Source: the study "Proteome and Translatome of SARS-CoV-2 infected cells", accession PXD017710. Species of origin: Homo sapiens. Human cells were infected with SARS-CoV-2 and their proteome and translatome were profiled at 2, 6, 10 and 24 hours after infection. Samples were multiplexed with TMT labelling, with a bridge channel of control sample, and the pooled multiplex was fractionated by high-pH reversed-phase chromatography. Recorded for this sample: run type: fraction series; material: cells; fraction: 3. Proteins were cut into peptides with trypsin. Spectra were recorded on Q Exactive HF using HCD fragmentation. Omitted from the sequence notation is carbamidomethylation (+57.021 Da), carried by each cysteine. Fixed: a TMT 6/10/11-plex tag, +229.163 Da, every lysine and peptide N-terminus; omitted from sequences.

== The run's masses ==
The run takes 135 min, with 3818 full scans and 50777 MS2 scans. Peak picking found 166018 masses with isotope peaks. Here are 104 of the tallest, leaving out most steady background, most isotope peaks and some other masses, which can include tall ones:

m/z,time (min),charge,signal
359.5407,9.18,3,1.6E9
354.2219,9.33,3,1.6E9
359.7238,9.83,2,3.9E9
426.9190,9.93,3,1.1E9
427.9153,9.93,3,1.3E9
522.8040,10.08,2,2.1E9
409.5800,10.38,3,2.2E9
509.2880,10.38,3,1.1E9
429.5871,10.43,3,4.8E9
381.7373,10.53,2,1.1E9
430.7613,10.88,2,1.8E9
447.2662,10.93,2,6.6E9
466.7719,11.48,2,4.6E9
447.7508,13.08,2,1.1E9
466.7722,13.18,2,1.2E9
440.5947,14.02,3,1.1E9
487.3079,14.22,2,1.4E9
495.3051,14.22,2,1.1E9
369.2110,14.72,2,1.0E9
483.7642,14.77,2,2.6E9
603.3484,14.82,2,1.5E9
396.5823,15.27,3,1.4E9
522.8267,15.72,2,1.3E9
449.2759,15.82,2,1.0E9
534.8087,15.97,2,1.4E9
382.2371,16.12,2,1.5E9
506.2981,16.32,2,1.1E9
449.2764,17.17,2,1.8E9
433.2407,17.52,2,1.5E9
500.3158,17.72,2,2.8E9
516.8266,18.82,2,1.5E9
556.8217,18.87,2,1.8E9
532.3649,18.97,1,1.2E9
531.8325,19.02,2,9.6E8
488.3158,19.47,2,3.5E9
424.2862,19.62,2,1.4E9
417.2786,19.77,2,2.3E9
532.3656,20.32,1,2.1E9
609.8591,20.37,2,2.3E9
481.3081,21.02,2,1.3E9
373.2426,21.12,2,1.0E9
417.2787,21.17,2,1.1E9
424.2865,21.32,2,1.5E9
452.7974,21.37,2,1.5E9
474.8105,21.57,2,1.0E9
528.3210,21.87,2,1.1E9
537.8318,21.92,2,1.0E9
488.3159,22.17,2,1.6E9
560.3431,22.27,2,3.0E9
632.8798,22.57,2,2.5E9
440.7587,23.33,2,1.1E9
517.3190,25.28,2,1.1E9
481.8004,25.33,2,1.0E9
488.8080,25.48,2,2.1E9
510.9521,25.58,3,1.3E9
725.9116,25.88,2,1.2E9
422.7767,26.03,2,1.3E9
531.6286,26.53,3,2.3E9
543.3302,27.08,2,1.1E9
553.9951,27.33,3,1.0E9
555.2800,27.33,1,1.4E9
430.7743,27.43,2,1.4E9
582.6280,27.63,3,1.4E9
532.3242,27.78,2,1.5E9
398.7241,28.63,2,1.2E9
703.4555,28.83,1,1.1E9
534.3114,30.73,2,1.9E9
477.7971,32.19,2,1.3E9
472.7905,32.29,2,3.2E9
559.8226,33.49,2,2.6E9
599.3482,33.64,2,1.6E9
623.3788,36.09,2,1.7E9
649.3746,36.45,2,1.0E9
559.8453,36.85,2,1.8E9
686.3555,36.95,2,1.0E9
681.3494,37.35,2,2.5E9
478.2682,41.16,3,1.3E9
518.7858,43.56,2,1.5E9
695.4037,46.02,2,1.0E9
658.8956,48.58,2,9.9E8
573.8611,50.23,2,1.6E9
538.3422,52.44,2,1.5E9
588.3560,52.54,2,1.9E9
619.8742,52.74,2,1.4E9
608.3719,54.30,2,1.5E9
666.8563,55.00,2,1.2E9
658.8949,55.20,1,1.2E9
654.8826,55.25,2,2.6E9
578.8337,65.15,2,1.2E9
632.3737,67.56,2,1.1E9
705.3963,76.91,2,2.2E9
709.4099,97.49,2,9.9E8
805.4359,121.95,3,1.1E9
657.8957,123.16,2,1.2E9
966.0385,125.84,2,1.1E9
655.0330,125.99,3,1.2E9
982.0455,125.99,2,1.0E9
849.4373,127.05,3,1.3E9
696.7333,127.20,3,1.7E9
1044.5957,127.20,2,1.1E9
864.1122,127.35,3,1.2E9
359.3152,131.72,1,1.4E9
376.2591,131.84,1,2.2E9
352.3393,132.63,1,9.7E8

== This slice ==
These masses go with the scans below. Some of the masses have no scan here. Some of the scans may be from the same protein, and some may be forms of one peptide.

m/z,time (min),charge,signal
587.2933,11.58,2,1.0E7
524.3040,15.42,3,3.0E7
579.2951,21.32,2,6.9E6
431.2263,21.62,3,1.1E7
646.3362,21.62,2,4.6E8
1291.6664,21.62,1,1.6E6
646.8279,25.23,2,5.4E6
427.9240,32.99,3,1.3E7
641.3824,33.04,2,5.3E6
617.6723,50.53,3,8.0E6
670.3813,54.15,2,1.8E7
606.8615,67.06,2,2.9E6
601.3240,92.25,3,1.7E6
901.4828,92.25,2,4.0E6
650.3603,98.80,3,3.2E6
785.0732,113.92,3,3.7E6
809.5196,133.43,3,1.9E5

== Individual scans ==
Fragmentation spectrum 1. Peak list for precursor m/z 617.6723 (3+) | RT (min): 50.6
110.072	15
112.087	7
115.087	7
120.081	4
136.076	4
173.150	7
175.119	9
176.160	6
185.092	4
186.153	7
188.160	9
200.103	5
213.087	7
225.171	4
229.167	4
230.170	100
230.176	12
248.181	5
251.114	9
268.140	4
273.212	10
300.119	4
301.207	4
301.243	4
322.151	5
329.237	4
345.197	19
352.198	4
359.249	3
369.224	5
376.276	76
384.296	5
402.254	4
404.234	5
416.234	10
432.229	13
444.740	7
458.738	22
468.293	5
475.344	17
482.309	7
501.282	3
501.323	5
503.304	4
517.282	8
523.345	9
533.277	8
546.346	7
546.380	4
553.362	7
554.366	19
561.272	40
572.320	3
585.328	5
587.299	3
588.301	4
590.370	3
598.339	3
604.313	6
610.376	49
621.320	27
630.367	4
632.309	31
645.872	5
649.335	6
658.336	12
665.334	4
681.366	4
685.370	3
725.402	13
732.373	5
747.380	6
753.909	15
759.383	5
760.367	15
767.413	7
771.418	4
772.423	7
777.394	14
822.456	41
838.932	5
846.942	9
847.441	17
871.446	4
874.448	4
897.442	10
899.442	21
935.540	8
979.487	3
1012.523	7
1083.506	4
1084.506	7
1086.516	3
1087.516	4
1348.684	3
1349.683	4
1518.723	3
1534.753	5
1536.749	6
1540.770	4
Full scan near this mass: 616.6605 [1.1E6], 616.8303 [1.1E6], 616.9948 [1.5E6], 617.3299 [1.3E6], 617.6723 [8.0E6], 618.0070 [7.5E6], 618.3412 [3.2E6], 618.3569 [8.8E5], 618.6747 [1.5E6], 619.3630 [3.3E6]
Annotated peaks: immonium R-17 = 112.087 | immonium F = 120.081 | int(PD-28) = 185.092 | int(AQ) = 200.103 | int(PD) = 213.087 | intact tag = 230.170 | int(PDS) = 300.119 | b1 = 345.197 | y1-17 = 359.249 | y1 = 376.276 | a2 = 404.234 | b2 = 432.229 | b6^2 = 458.738 | y2 = 523.345 | a3 = 533.277 | b3 = 561.272 | a4 = 604.313 | y3 = 610.376 | b9^2 = 621.320 | b4 = 632.309 | y9^2 = 645.872 | y4 = 725.402 | a5 = 732.373 | y11^2 = 753.909 | b5 = 760.367 | y5 = 822.456 | b6-17 = 899.442 | y6 = 935.540 | b7-17 = 1012.523
Interpretation: DSEAQRLPDSFK
Reliability: 99%

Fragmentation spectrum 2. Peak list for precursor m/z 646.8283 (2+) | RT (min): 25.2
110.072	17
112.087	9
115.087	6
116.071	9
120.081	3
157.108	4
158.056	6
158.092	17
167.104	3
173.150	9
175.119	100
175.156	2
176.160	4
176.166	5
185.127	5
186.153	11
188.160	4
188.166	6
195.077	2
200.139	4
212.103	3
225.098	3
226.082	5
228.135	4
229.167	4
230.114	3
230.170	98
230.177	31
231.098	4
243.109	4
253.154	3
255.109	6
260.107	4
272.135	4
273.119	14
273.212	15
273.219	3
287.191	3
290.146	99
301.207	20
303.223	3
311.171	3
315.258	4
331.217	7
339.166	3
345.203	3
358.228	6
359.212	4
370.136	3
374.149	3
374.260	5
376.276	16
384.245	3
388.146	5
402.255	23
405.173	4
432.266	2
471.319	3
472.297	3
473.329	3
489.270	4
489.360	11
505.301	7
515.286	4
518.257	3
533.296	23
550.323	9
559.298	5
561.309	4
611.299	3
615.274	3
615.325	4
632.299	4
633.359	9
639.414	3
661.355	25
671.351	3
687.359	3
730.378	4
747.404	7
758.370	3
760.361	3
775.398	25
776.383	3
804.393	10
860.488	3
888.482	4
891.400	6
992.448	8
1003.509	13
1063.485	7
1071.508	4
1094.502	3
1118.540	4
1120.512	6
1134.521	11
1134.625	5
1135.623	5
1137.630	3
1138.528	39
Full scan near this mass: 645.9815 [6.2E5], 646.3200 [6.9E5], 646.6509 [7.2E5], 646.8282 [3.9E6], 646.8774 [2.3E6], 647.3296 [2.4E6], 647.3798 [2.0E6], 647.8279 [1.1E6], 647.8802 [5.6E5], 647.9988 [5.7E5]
Annotated peaks: immonium R-17 = 112.087 | y1-18 = 157.108 | y1-17 = 158.092 | y1 = 175.119 | int(NL-28) = 200.139 | int(NL) = 228.135 | intact tag = 230.170 | int(QN) = 243.109 | int(MQ) = 260.107 | y2-18 = 272.135 | y2-17 = 273.119 | a1 = 273.212 | y2 = 290.146 | b1 = 301.207 | int(MQN) = 374.149 | a2 = 374.260 | b2-18 = 384.245 | y3-17 = 388.146 | b2 = 402.255 | y3 = 405.173 | a3 = 505.301 | b3-18 = 515.286 | y4 = 518.257 | b3 = 533.296 | y5-17 = 615.274 | y5 = 632.299 | a4 = 633.359 | b4 = 661.355 | a5 = 747.404 | b5-17 = 758.370 | y6 = 760.361 | b5 = 775.398 | a6 = 860.488 | b6 = 888.482 | y7 = 891.400 | y8 = 992.448 | b7 = 1003.509 | b8 = 1118.540
Interpretation: ATMQNLN(deam)DR
Reliability: 99%

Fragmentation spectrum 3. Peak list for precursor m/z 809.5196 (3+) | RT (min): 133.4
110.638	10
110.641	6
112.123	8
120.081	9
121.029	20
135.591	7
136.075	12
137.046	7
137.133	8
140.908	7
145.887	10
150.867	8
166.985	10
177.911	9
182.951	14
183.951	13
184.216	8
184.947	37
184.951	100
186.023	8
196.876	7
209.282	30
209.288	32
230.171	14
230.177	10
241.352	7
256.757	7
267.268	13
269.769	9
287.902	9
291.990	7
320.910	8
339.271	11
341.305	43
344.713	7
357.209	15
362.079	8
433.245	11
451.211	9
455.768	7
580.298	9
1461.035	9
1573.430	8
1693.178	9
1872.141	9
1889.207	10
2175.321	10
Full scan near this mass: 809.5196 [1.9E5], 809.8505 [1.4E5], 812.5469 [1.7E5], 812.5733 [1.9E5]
Annotated peaks: none made
Interpretation: not identified

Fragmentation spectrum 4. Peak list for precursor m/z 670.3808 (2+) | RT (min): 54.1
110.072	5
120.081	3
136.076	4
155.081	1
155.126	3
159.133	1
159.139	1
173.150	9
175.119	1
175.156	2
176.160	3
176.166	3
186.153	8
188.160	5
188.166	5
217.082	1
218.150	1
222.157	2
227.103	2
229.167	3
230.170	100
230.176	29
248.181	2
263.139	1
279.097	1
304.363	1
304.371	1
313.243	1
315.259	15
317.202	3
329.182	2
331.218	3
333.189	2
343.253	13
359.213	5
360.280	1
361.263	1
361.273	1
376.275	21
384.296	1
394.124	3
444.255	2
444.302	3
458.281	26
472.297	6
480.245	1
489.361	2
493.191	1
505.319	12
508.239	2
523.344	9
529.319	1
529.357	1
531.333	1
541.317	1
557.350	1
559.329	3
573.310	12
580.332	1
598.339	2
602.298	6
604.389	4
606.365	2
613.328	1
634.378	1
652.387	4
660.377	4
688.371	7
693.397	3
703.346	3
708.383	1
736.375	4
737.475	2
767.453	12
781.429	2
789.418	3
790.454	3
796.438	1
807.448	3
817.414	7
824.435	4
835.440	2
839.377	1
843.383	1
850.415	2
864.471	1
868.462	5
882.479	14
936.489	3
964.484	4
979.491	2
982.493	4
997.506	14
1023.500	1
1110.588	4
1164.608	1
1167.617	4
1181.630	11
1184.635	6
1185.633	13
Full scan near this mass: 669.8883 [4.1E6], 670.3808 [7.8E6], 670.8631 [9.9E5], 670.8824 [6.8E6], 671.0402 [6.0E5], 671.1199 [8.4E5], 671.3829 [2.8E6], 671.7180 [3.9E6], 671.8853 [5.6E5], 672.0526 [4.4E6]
Annotated peaks: immonium F = 120.081 | intact tag = 230.170 | a1 = 315.259 | b1 = 343.253 | y1 = 376.275 | a2 = 444.302 | b2 = 472.297 | int(SEEF) = 493.191 | y2 = 523.344 | a3 = 531.333 | b3-18 = 541.317 | b3 = 559.329 | y3-18 = 634.378 | y3 = 652.387 | a4 = 660.377 | b4 = 688.371 | y4 = 781.429 | a5 = 789.418 | b5 = 817.414 | y5 = 868.462 | a6 = 936.489 | b6 = 964.484 | y6-18 = 979.491 | y6 = 997.506
Interpretation: IESEEFK
Reliability: 99%

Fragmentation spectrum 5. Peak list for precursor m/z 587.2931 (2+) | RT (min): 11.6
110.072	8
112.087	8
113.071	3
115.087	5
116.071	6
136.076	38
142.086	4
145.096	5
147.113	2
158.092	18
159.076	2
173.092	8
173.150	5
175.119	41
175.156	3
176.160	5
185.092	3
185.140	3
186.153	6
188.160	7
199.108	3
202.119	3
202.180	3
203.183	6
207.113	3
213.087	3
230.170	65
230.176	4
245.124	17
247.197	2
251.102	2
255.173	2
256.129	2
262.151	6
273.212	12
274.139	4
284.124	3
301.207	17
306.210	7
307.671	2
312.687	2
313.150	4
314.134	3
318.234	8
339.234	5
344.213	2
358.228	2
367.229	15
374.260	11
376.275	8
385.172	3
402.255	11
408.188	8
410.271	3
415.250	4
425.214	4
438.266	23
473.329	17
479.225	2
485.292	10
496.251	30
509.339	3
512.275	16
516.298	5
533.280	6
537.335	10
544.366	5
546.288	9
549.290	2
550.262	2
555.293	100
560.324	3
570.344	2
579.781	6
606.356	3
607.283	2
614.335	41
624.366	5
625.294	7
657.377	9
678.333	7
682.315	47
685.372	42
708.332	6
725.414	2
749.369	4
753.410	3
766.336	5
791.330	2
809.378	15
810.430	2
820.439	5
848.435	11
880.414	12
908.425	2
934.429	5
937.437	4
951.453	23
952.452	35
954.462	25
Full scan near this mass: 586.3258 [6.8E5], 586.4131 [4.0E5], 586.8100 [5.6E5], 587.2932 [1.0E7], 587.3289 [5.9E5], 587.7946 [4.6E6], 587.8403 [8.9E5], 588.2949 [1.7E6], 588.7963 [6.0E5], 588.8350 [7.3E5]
Annotated peaks: immonium R-17 = 112.087 | immonium Y = 136.076 | y1-17 = 158.092 | y1 = 175.119 | intact tag = 230.170 | y2-17 = 245.124 | y2 = 262.151 | a1 = 273.212 | b1 = 301.207 | y5^2 = 313.150 | a2 = 374.260 | b2 = 402.255 | y3-17 = 408.188 | y3 = 425.214 | y4-17 = 479.225 | b3-64 = 485.292 | y4 = 496.251 | b3 = 549.290 | parent-64^2 = 555.293 | y5-18 = 607.283 | b4-64 = 614.335 | y5 = 625.294 | b4 = 678.333 | b5-64 = 685.372 | y6-64 = 708.332 | b5 = 749.369 | y7-64 = 809.378 | b6-64 = 848.435
Interpretation: ATM(ox)EAYSR
Reliability: 99%

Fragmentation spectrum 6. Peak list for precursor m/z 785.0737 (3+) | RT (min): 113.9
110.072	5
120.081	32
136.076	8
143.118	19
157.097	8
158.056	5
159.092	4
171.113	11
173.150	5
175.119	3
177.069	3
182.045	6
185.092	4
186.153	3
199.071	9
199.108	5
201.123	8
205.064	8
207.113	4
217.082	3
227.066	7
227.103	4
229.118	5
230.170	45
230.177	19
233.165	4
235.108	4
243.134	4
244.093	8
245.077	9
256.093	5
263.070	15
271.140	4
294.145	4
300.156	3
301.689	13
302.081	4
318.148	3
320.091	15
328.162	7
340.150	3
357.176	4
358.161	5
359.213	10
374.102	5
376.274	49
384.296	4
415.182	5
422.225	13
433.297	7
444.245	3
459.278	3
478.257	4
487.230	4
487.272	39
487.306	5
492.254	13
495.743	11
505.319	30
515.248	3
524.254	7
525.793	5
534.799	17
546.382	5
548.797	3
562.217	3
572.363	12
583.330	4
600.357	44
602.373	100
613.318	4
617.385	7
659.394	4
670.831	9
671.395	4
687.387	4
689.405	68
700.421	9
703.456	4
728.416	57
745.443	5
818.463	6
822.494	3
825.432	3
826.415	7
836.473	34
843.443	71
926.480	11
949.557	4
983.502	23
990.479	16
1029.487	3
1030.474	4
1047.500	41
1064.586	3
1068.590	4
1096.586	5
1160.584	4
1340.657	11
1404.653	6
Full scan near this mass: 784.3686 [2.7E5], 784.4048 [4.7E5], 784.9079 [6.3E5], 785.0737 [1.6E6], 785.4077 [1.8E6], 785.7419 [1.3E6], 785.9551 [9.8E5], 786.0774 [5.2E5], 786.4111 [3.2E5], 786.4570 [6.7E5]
Annotated peaks: immonium F = 120.081 | int(GL-28) = 143.118 | int(SP-28) = 157.097 | int(GL) = 171.113 | int(M(ox)G-28) = 177.069 | int(SP) = 185.092 | int(PE-28) = 199.108 | int(DL-28) = 201.123 | int(M(ox)G) = 205.064 | int(FS-28) = 207.113 | int(ED-28) = 217.082 | int(ED-18) = 227.066 | int(PE) = 227.103 | int(DL) = 229.118 | intact tag = 230.170 | int(FS) = 235.108 | int(LE) = 243.134 | int(QD) = 244.093 | int(ED) = 245.077 | int(DM(ox)) = 263.070 | int(GLE) = 300.156 | y3^2 = 301.689 | int(M(ox)GL) = 318.148 | int(DM(ox)G) = 320.091 | int(LED-18) = 340.150 | int(LQD) = 357.176 | int(LED) = 358.161 | b1 = 359.213 | y1 = 376.274 | int(GLED) = 415.182 | a2 = 459.278 | b2 = 487.272 | y2-18 = 487.306 | y2 = 505.319 | a3 = 572.363 | b3-17 = 583.330 | b3 = 600.357 | y3 = 602.373 | y4-18 = 671.395 | y4 = 689.405 | a4 = 700.421 | b4 = 728.416 | y5-18 = 818.463 | b5-18 = 825.432 | b5-17 = 826.415 | y5 = 836.473 | b5 = 843.443 | b6-64 = 926.480 | y6 = 949.557 | b7-64 = 983.502 | b6 = 990.479 | b7-18 = 1029.487 | b7-17 = 1030.474 | b7 = 1047.500 | y7 = 1064.586 | b8-64 = 1096.586 | b8 = 1160.584 | b10-64 = 1340.657 | b10 = 1404.653
Interpretation: EQLQDM(ox)GLEDLFSPEK
Reliability: 99%

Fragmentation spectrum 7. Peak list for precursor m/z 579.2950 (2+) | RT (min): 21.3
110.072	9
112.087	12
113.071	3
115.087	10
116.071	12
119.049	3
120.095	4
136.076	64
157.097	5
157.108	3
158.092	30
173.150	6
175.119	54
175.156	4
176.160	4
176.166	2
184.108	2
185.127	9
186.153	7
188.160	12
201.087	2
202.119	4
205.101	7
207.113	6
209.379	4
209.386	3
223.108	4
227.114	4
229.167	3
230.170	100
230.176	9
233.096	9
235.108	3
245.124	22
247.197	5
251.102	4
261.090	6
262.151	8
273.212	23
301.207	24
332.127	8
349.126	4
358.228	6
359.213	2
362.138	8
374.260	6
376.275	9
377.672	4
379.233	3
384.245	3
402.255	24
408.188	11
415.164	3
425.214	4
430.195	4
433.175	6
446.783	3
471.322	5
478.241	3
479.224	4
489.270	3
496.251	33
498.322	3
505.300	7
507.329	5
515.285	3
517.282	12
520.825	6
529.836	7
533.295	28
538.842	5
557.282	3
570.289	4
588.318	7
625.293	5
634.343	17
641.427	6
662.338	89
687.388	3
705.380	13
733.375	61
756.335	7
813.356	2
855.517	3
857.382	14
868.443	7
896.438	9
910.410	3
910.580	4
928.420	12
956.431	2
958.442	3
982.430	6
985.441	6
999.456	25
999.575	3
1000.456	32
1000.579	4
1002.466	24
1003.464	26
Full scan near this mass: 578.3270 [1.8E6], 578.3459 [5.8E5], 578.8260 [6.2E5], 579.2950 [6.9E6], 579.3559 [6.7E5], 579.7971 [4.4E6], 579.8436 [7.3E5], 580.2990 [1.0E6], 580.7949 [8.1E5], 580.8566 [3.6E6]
Relative to scan 5, the neutral mass is about 16.00 Da lighter. The peaks in common include scan 5's b1, b2, y1, y2, y3, y4 and y5. Shifted by that mass: that scan's b3 to 533.295, b4 to 662.338, b5 to 733.375.
Annotated peaks: immonium R-17 = 112.087 | immonium Y = 136.076 | y1-18 = 157.108 | y1-17 = 158.092 | y1 = 175.119 | int(EA) = 201.087 | int(TM-28) = 205.101 | int(AY-28) = 207.113 | int(YS-28) = 223.108 | intact tag = 230.170 | int(TM) = 233.096 | int(AY) = 235.108 | y2-17 = 245.124 | int(YS) = 251.102 | int(ME) = 261.090 | y2 = 262.151 | a1 = 273.212 | b1 = 301.207 | int(MEA) = 332.127 | int(TME) = 362.138 | a2 = 374.260 | b2-18 = 384.245 | b2 = 402.255 | y3-17 = 408.188 | y3 = 425.214 | int(TMEA) = 433.175 | y4-18 = 478.241 | y4-17 = 479.224 | y4 = 496.251 | a3 = 505.300 | b3-18 = 515.285 | b3 = 533.295 | parent-18^2 = 570.289 | y5 = 625.293 | a4 = 634.343 | b4 = 662.338 | a5 = 705.380 | b5 = 733.375 | y6 = 756.335 | y7 = 857.382 | a6 = 868.443 | b6 = 896.438
Interpretation: ATMEAYSR
Reliability: 99%

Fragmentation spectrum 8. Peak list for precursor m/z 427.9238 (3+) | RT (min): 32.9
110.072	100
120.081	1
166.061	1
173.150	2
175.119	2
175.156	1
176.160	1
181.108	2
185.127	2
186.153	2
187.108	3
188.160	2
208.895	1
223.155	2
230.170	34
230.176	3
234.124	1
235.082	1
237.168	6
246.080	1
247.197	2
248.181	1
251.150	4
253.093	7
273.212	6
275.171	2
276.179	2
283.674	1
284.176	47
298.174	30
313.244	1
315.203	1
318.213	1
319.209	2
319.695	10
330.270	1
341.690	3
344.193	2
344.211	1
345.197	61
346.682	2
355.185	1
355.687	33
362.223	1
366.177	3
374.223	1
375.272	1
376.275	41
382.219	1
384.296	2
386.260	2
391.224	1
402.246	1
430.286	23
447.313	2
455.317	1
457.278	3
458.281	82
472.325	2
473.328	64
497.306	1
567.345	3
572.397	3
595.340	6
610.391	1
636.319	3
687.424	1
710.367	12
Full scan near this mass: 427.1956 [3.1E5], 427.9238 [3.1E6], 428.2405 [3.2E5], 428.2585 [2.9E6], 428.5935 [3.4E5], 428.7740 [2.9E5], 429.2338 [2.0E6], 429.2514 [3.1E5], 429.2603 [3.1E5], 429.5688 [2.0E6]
Annotated peaks: immonium H = 110.072 | int(LH-28) = 223.155 | intact tag = 230.170 | y2^2 = 237.168 | int(LH) = 251.150 | int(HD) = 253.093 | b3^2 = 298.174 | y4^2 = 344.211 | b1 = 345.197 | b4-18^2 = 346.682 | b4^2 = 355.687 | int(LHD) = 366.177 | y1 = 376.275 | a2 = 430.286 | y2-18 = 455.317 | b2 = 458.281 | y2 = 473.328 | a3 = 567.345 | y3 = 572.397 | b3 = 595.340 | y4 = 687.424 | b4 = 710.367
Interpretation: DLHDVPK
Reliability: 99%

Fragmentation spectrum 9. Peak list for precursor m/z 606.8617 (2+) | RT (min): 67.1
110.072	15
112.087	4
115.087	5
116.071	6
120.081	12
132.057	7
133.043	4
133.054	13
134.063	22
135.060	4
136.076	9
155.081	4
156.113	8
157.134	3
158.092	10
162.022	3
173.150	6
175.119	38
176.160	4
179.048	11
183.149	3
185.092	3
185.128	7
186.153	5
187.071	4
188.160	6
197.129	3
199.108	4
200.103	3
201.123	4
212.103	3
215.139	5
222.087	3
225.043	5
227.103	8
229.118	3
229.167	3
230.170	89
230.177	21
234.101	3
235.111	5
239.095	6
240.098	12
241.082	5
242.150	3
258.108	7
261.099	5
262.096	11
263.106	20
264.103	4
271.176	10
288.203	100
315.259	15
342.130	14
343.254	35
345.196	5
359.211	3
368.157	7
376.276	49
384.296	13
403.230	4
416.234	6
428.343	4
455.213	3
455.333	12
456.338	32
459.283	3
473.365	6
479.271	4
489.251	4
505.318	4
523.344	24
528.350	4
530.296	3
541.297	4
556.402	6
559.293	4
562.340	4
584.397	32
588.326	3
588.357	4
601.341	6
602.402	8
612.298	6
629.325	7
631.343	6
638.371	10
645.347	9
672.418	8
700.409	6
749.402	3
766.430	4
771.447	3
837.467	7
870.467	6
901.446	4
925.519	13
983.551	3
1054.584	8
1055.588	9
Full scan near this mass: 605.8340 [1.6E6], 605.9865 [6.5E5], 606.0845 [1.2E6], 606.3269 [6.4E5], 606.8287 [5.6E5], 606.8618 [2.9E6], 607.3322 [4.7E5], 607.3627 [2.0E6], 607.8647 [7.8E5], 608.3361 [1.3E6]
Annotated peaks: immonium R-17 = 112.087 | y1-17 = 158.092 | y1 = 175.119 | intact tag = 230.170 | y2-17 = 271.176 | y2 = 288.203 | a1 = 315.259 | int(PED) = 342.130 | b1 = 343.254 | y3 = 403.230 | a2 = 428.343 | int(PEDL) = 455.213 | b2 = 456.338 | a3 = 556.402 | b3 = 584.397 | y5-17 = 612.298 | y5 = 629.325 | y7 = 870.467 | b6 = 925.519
Interpretation: LLQPEDLR
Reliability: 50%
Also possible: LIQPEDLR (50%)

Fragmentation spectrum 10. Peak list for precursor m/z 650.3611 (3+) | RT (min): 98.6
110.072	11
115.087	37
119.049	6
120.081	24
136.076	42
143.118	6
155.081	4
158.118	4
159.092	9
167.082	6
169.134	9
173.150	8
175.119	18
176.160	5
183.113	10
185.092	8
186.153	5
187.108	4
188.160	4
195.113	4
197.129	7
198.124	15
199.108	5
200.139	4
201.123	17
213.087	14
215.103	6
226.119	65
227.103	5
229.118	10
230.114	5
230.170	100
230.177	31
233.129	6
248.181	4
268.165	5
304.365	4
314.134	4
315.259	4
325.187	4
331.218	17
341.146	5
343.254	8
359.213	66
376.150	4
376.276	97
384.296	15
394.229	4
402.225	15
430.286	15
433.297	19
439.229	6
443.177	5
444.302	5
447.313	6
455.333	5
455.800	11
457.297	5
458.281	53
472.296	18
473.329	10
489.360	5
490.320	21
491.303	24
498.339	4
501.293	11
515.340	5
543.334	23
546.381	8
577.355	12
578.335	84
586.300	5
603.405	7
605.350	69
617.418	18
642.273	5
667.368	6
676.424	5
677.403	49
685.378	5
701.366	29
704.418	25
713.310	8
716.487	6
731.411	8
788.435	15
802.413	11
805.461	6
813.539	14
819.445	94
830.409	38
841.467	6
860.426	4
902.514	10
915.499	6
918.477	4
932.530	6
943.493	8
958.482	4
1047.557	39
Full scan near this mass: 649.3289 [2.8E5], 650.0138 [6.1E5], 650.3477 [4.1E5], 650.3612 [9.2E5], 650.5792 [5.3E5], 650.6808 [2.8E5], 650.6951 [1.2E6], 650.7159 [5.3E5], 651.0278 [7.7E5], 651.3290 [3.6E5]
Annotated peaks: immonium F = 120.081 | int(DP-28) = 185.092 | int(VS) = 187.108 | int(PQ-28) = 198.124 | int(DI-28) = 201.123 | int(DP) = 213.087 | int(VD) = 215.103 | int(PQ) = 226.119 | int(DI) = 229.118 | intact tag = 230.170 | int(PQV) = 325.187 | a1 = 331.218 | int(DPQ) = 341.146 | b1 = 359.213 | y1 = 376.276 | y5-18^2 = 394.229 | a2 = 430.286 | b2 = 458.281 | y2 = 491.303 | a3 = 577.355 | y3 = 578.335 | b3 = 605.350 | a4 = 676.424 | y4 = 677.403 | b4 = 704.418 | y5-17 = 788.435 | y5 = 805.461 | b5 = 819.445 | y6 = 902.514 | b6 = 932.530 | b7 = 1047.557
Interpretation: EVFVDIDPQVSDK
Reliability: 99%

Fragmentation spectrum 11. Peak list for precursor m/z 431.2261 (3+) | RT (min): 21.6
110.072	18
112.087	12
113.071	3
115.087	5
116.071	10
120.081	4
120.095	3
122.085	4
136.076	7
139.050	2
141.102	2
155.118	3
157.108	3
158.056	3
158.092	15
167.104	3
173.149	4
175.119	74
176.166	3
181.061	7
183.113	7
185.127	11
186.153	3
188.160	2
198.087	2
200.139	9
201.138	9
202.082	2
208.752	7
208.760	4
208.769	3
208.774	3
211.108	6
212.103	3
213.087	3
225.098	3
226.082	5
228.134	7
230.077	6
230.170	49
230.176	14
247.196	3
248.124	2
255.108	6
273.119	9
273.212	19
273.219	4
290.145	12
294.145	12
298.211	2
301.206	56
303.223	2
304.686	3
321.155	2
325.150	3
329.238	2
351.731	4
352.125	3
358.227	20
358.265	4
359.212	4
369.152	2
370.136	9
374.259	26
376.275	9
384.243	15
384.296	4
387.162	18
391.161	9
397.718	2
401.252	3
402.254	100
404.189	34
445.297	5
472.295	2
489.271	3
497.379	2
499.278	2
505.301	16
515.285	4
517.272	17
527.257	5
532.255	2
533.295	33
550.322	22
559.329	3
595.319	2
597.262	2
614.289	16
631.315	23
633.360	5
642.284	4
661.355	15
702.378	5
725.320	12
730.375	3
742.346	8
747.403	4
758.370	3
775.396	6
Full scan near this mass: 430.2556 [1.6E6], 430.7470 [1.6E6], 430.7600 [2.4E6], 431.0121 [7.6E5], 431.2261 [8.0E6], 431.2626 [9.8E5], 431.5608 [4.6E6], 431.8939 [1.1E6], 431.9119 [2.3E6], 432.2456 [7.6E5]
Relative to scan 2, this peptide measures about 0.99 Da lighter. Shared peaks include scan 2's b1, b2, b3, b4, b5, y1 and y2. Shifted by that mass: that scan's y3 to 404.189, y4 to 517.272, y5 to 631.315.
Annotated peaks: immonium R-17 = 112.087 | y1-18 = 157.108 | y1-17 = 158.092 | y1 = 175.119 | int(NL-28) = 200.139 | int(ND-28) = 202.082 | int(NL) = 228.134 | int(ND) = 230.077 | intact tag = 230.170 | y2-17 = 273.119 | a1 = 273.212 | y2 = 290.145 | b1 = 301.206 | a2 = 374.259 | b2-18 = 384.243 | y3-17 = 387.162 | b2 = 402.254 | y3 = 404.189 | a3 = 505.301 | b3-18 = 515.285 | y4 = 517.272 | b3 = 533.295 | y5-17 = 614.289 | y5 = 631.315 | a4 = 633.360 | b4 = 661.355 | y6-17 = 742.346 | a5 = 747.403 | b5-17 = 758.370 | b5 = 775.396
Interpretation: ATMQNLNDR
Reliability: 99%

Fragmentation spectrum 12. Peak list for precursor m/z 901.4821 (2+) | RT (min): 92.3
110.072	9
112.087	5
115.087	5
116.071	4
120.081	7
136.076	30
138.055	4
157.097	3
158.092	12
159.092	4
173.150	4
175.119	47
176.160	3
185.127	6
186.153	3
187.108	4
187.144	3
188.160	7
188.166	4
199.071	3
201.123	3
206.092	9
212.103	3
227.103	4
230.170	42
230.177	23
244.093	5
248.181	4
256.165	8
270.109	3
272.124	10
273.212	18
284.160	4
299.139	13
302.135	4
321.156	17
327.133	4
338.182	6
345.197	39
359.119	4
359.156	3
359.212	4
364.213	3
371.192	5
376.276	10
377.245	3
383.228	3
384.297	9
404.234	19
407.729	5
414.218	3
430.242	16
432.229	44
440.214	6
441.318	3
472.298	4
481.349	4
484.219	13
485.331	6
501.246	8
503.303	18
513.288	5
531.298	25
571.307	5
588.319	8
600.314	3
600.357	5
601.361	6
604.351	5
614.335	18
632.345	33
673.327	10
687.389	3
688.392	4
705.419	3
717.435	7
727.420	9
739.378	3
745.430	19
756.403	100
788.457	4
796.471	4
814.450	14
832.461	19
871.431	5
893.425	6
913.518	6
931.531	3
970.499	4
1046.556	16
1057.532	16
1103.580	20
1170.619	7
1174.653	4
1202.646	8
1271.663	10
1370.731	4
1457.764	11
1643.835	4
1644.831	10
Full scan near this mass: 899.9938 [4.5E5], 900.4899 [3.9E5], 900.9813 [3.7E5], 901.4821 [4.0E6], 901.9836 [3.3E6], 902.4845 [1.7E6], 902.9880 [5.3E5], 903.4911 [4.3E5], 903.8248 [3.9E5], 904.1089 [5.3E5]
Annotated peaks: immonium R-17 = 112.087 | immonium Y = 136.076 | int(GV) = 157.097 | y1-17 = 158.092 | y1 = 175.119 | int(SV) = 187.108 | int(VT) = 201.123 | intact tag = 230.170 | int(GVV) = 256.165 | int(VDG) = 272.124 | int(YY-28) = 299.139 | int(SVD) = 302.135 | y2-17 = 321.156 | int(YY) = 327.133 | y2 = 338.182 | b1 = 345.197 | int(SVDG) = 359.156 | int(VDGV) = 371.192 | a2 = 404.234 | b2-18 = 414.218 | b2 = 432.229 | y3-17 = 484.219 | y3 = 501.246 | a3 = 503.303 | b3-18 = 513.288 | b3 = 531.298 | y4 = 600.314 | a4 = 604.351 | b4-18 = 614.335 | b4 = 632.345 | a5 = 717.435 | b5-18 = 727.420 | y6-17 = 739.378 | b5 = 745.430 | y6 = 756.403 | b6-18 = 814.450 | b6 = 832.461 | y7 = 871.431 | b7-18 = 913.518 | b7 = 931.531 | y8 = 970.499 | b8 = 1046.556 | y9 = 1057.532 | b9 = 1103.580 | y10 = 1170.619 | a10 = 1174.653 | b10 = 1202.646 | y11 = 1271.663 | y12 = 1370.731 | y13 = 1457.764
Interpretation: DSVTISVDGVVYYR
Reliability: 99%

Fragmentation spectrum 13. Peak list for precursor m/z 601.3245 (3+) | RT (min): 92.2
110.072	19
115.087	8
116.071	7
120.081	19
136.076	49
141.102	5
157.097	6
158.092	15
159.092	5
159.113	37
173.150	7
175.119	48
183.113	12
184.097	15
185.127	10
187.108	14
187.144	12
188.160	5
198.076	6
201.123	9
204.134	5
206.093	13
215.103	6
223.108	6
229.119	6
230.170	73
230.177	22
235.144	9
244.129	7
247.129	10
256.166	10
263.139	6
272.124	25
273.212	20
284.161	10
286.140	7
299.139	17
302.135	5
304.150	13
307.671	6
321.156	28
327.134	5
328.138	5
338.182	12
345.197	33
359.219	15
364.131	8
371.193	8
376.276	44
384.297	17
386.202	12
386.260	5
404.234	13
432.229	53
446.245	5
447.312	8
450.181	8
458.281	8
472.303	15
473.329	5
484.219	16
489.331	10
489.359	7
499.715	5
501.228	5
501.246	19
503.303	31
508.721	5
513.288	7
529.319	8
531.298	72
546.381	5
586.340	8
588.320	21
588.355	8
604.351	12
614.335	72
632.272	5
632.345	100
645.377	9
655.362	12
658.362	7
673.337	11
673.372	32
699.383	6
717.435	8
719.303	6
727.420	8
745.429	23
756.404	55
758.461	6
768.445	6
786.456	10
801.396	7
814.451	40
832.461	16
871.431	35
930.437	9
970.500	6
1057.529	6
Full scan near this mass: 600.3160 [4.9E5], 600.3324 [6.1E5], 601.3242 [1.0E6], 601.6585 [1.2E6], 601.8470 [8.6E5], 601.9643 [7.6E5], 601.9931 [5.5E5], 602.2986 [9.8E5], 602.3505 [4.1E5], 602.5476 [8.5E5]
Same neutral mass as scan 12, at another charge and at about the same time. The peaks in common include that scan's b6, y1, y2, y3, y6, y7, y8 and y9.
Annotated peaks: immonium Y = 136.076 | int(GV) = 157.097 | y1-17 = 158.092 | int(SV-28) = 159.113 | y1 = 175.119 | int(VT-18) = 183.113 | int(SV) = 187.108 | int(VT) = 201.123 | int(VD) = 215.103 | intact tag = 230.170 | int(VY-28) = 235.144 | int(GVV) = 256.166 | int(VY) = 263.139 | int(VDG) = 272.124 | int(YY-28) = 299.139 | int(SVD) = 302.135 | y2-17 = 321.156 | int(YY) = 327.134 | y2 = 338.182 | b1 = 345.197 | int(VDGV) = 371.193 | a2 = 404.234 | b2 = 432.229 | y3-17 = 484.219 | y3 = 501.246 | a3 = 503.303 | b3-18 = 513.288 | b3 = 531.298 | a4 = 604.351 | b4-18 = 614.335 | b4 = 632.345 | y5 = 699.383 | a5 = 717.435 | b5-18 = 727.420 | b5 = 745.429 | y6 = 756.404 | b6-18 = 814.451 | b6 = 832.461 | y7 = 871.431 | y8 = 970.500 | y9 = 1057.529
Interpretation: DSVTISVDGVVYYR
Reliability: 99%

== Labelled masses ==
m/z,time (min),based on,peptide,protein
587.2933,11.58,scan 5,ATM(ox)EAYSR,ANXA7
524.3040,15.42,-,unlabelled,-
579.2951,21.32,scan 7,ATMEAYSR,ANXA7
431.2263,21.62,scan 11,ATMQNLNDR,"KRT17 (or a close relative), a contaminant"
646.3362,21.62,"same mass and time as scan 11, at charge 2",ATMQNLNDR,"KRT17 (or a close relative), a contaminant"
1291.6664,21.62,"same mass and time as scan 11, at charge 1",ATMQNLNDR,"KRT17 (or a close relative), a contaminant"
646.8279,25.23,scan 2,ATMQNLN(deam)DR,"KRT17 (or a close relative), a contaminant"
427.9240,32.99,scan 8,DLHDVPK,NDUFAF7
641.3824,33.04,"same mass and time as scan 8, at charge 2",DLHDVPK,NDUFAF7
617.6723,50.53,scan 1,DSEAQRLPDSFK,STOM
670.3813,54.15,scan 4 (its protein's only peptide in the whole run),IESEEFK,BOLA3 (rests on one peptide)
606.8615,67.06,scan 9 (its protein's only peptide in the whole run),LLQPEDLR (I or L uncertain),CHST13 (or a close relative) (rests on one peptide)
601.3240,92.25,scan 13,DSVTISVDGVVYYR,STOM
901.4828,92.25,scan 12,DSVTISVDGVVYYR,STOM
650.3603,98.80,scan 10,EVFVDIDPQVSDK,NDUFAF7
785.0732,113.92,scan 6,EQLQDM(ox)GLEDLFSPEK,"SERPINC1 of Bos taurus, a contaminant"
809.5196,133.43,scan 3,unlabelled,-

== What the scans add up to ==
- Scans 1, 12 and 13: 2 peptides of Stomatin (STOM, P27105). These scans cover residues 9-20 and 112-125 of its 288 residues.
- Scans 8 and 10: 2 peptides of Protein arginine methyltransferase NDUFAF7, mitochondrial (NDUFAF7, Q7L592). These scans cover residues 201-207 and 235-247 of its 441 residues.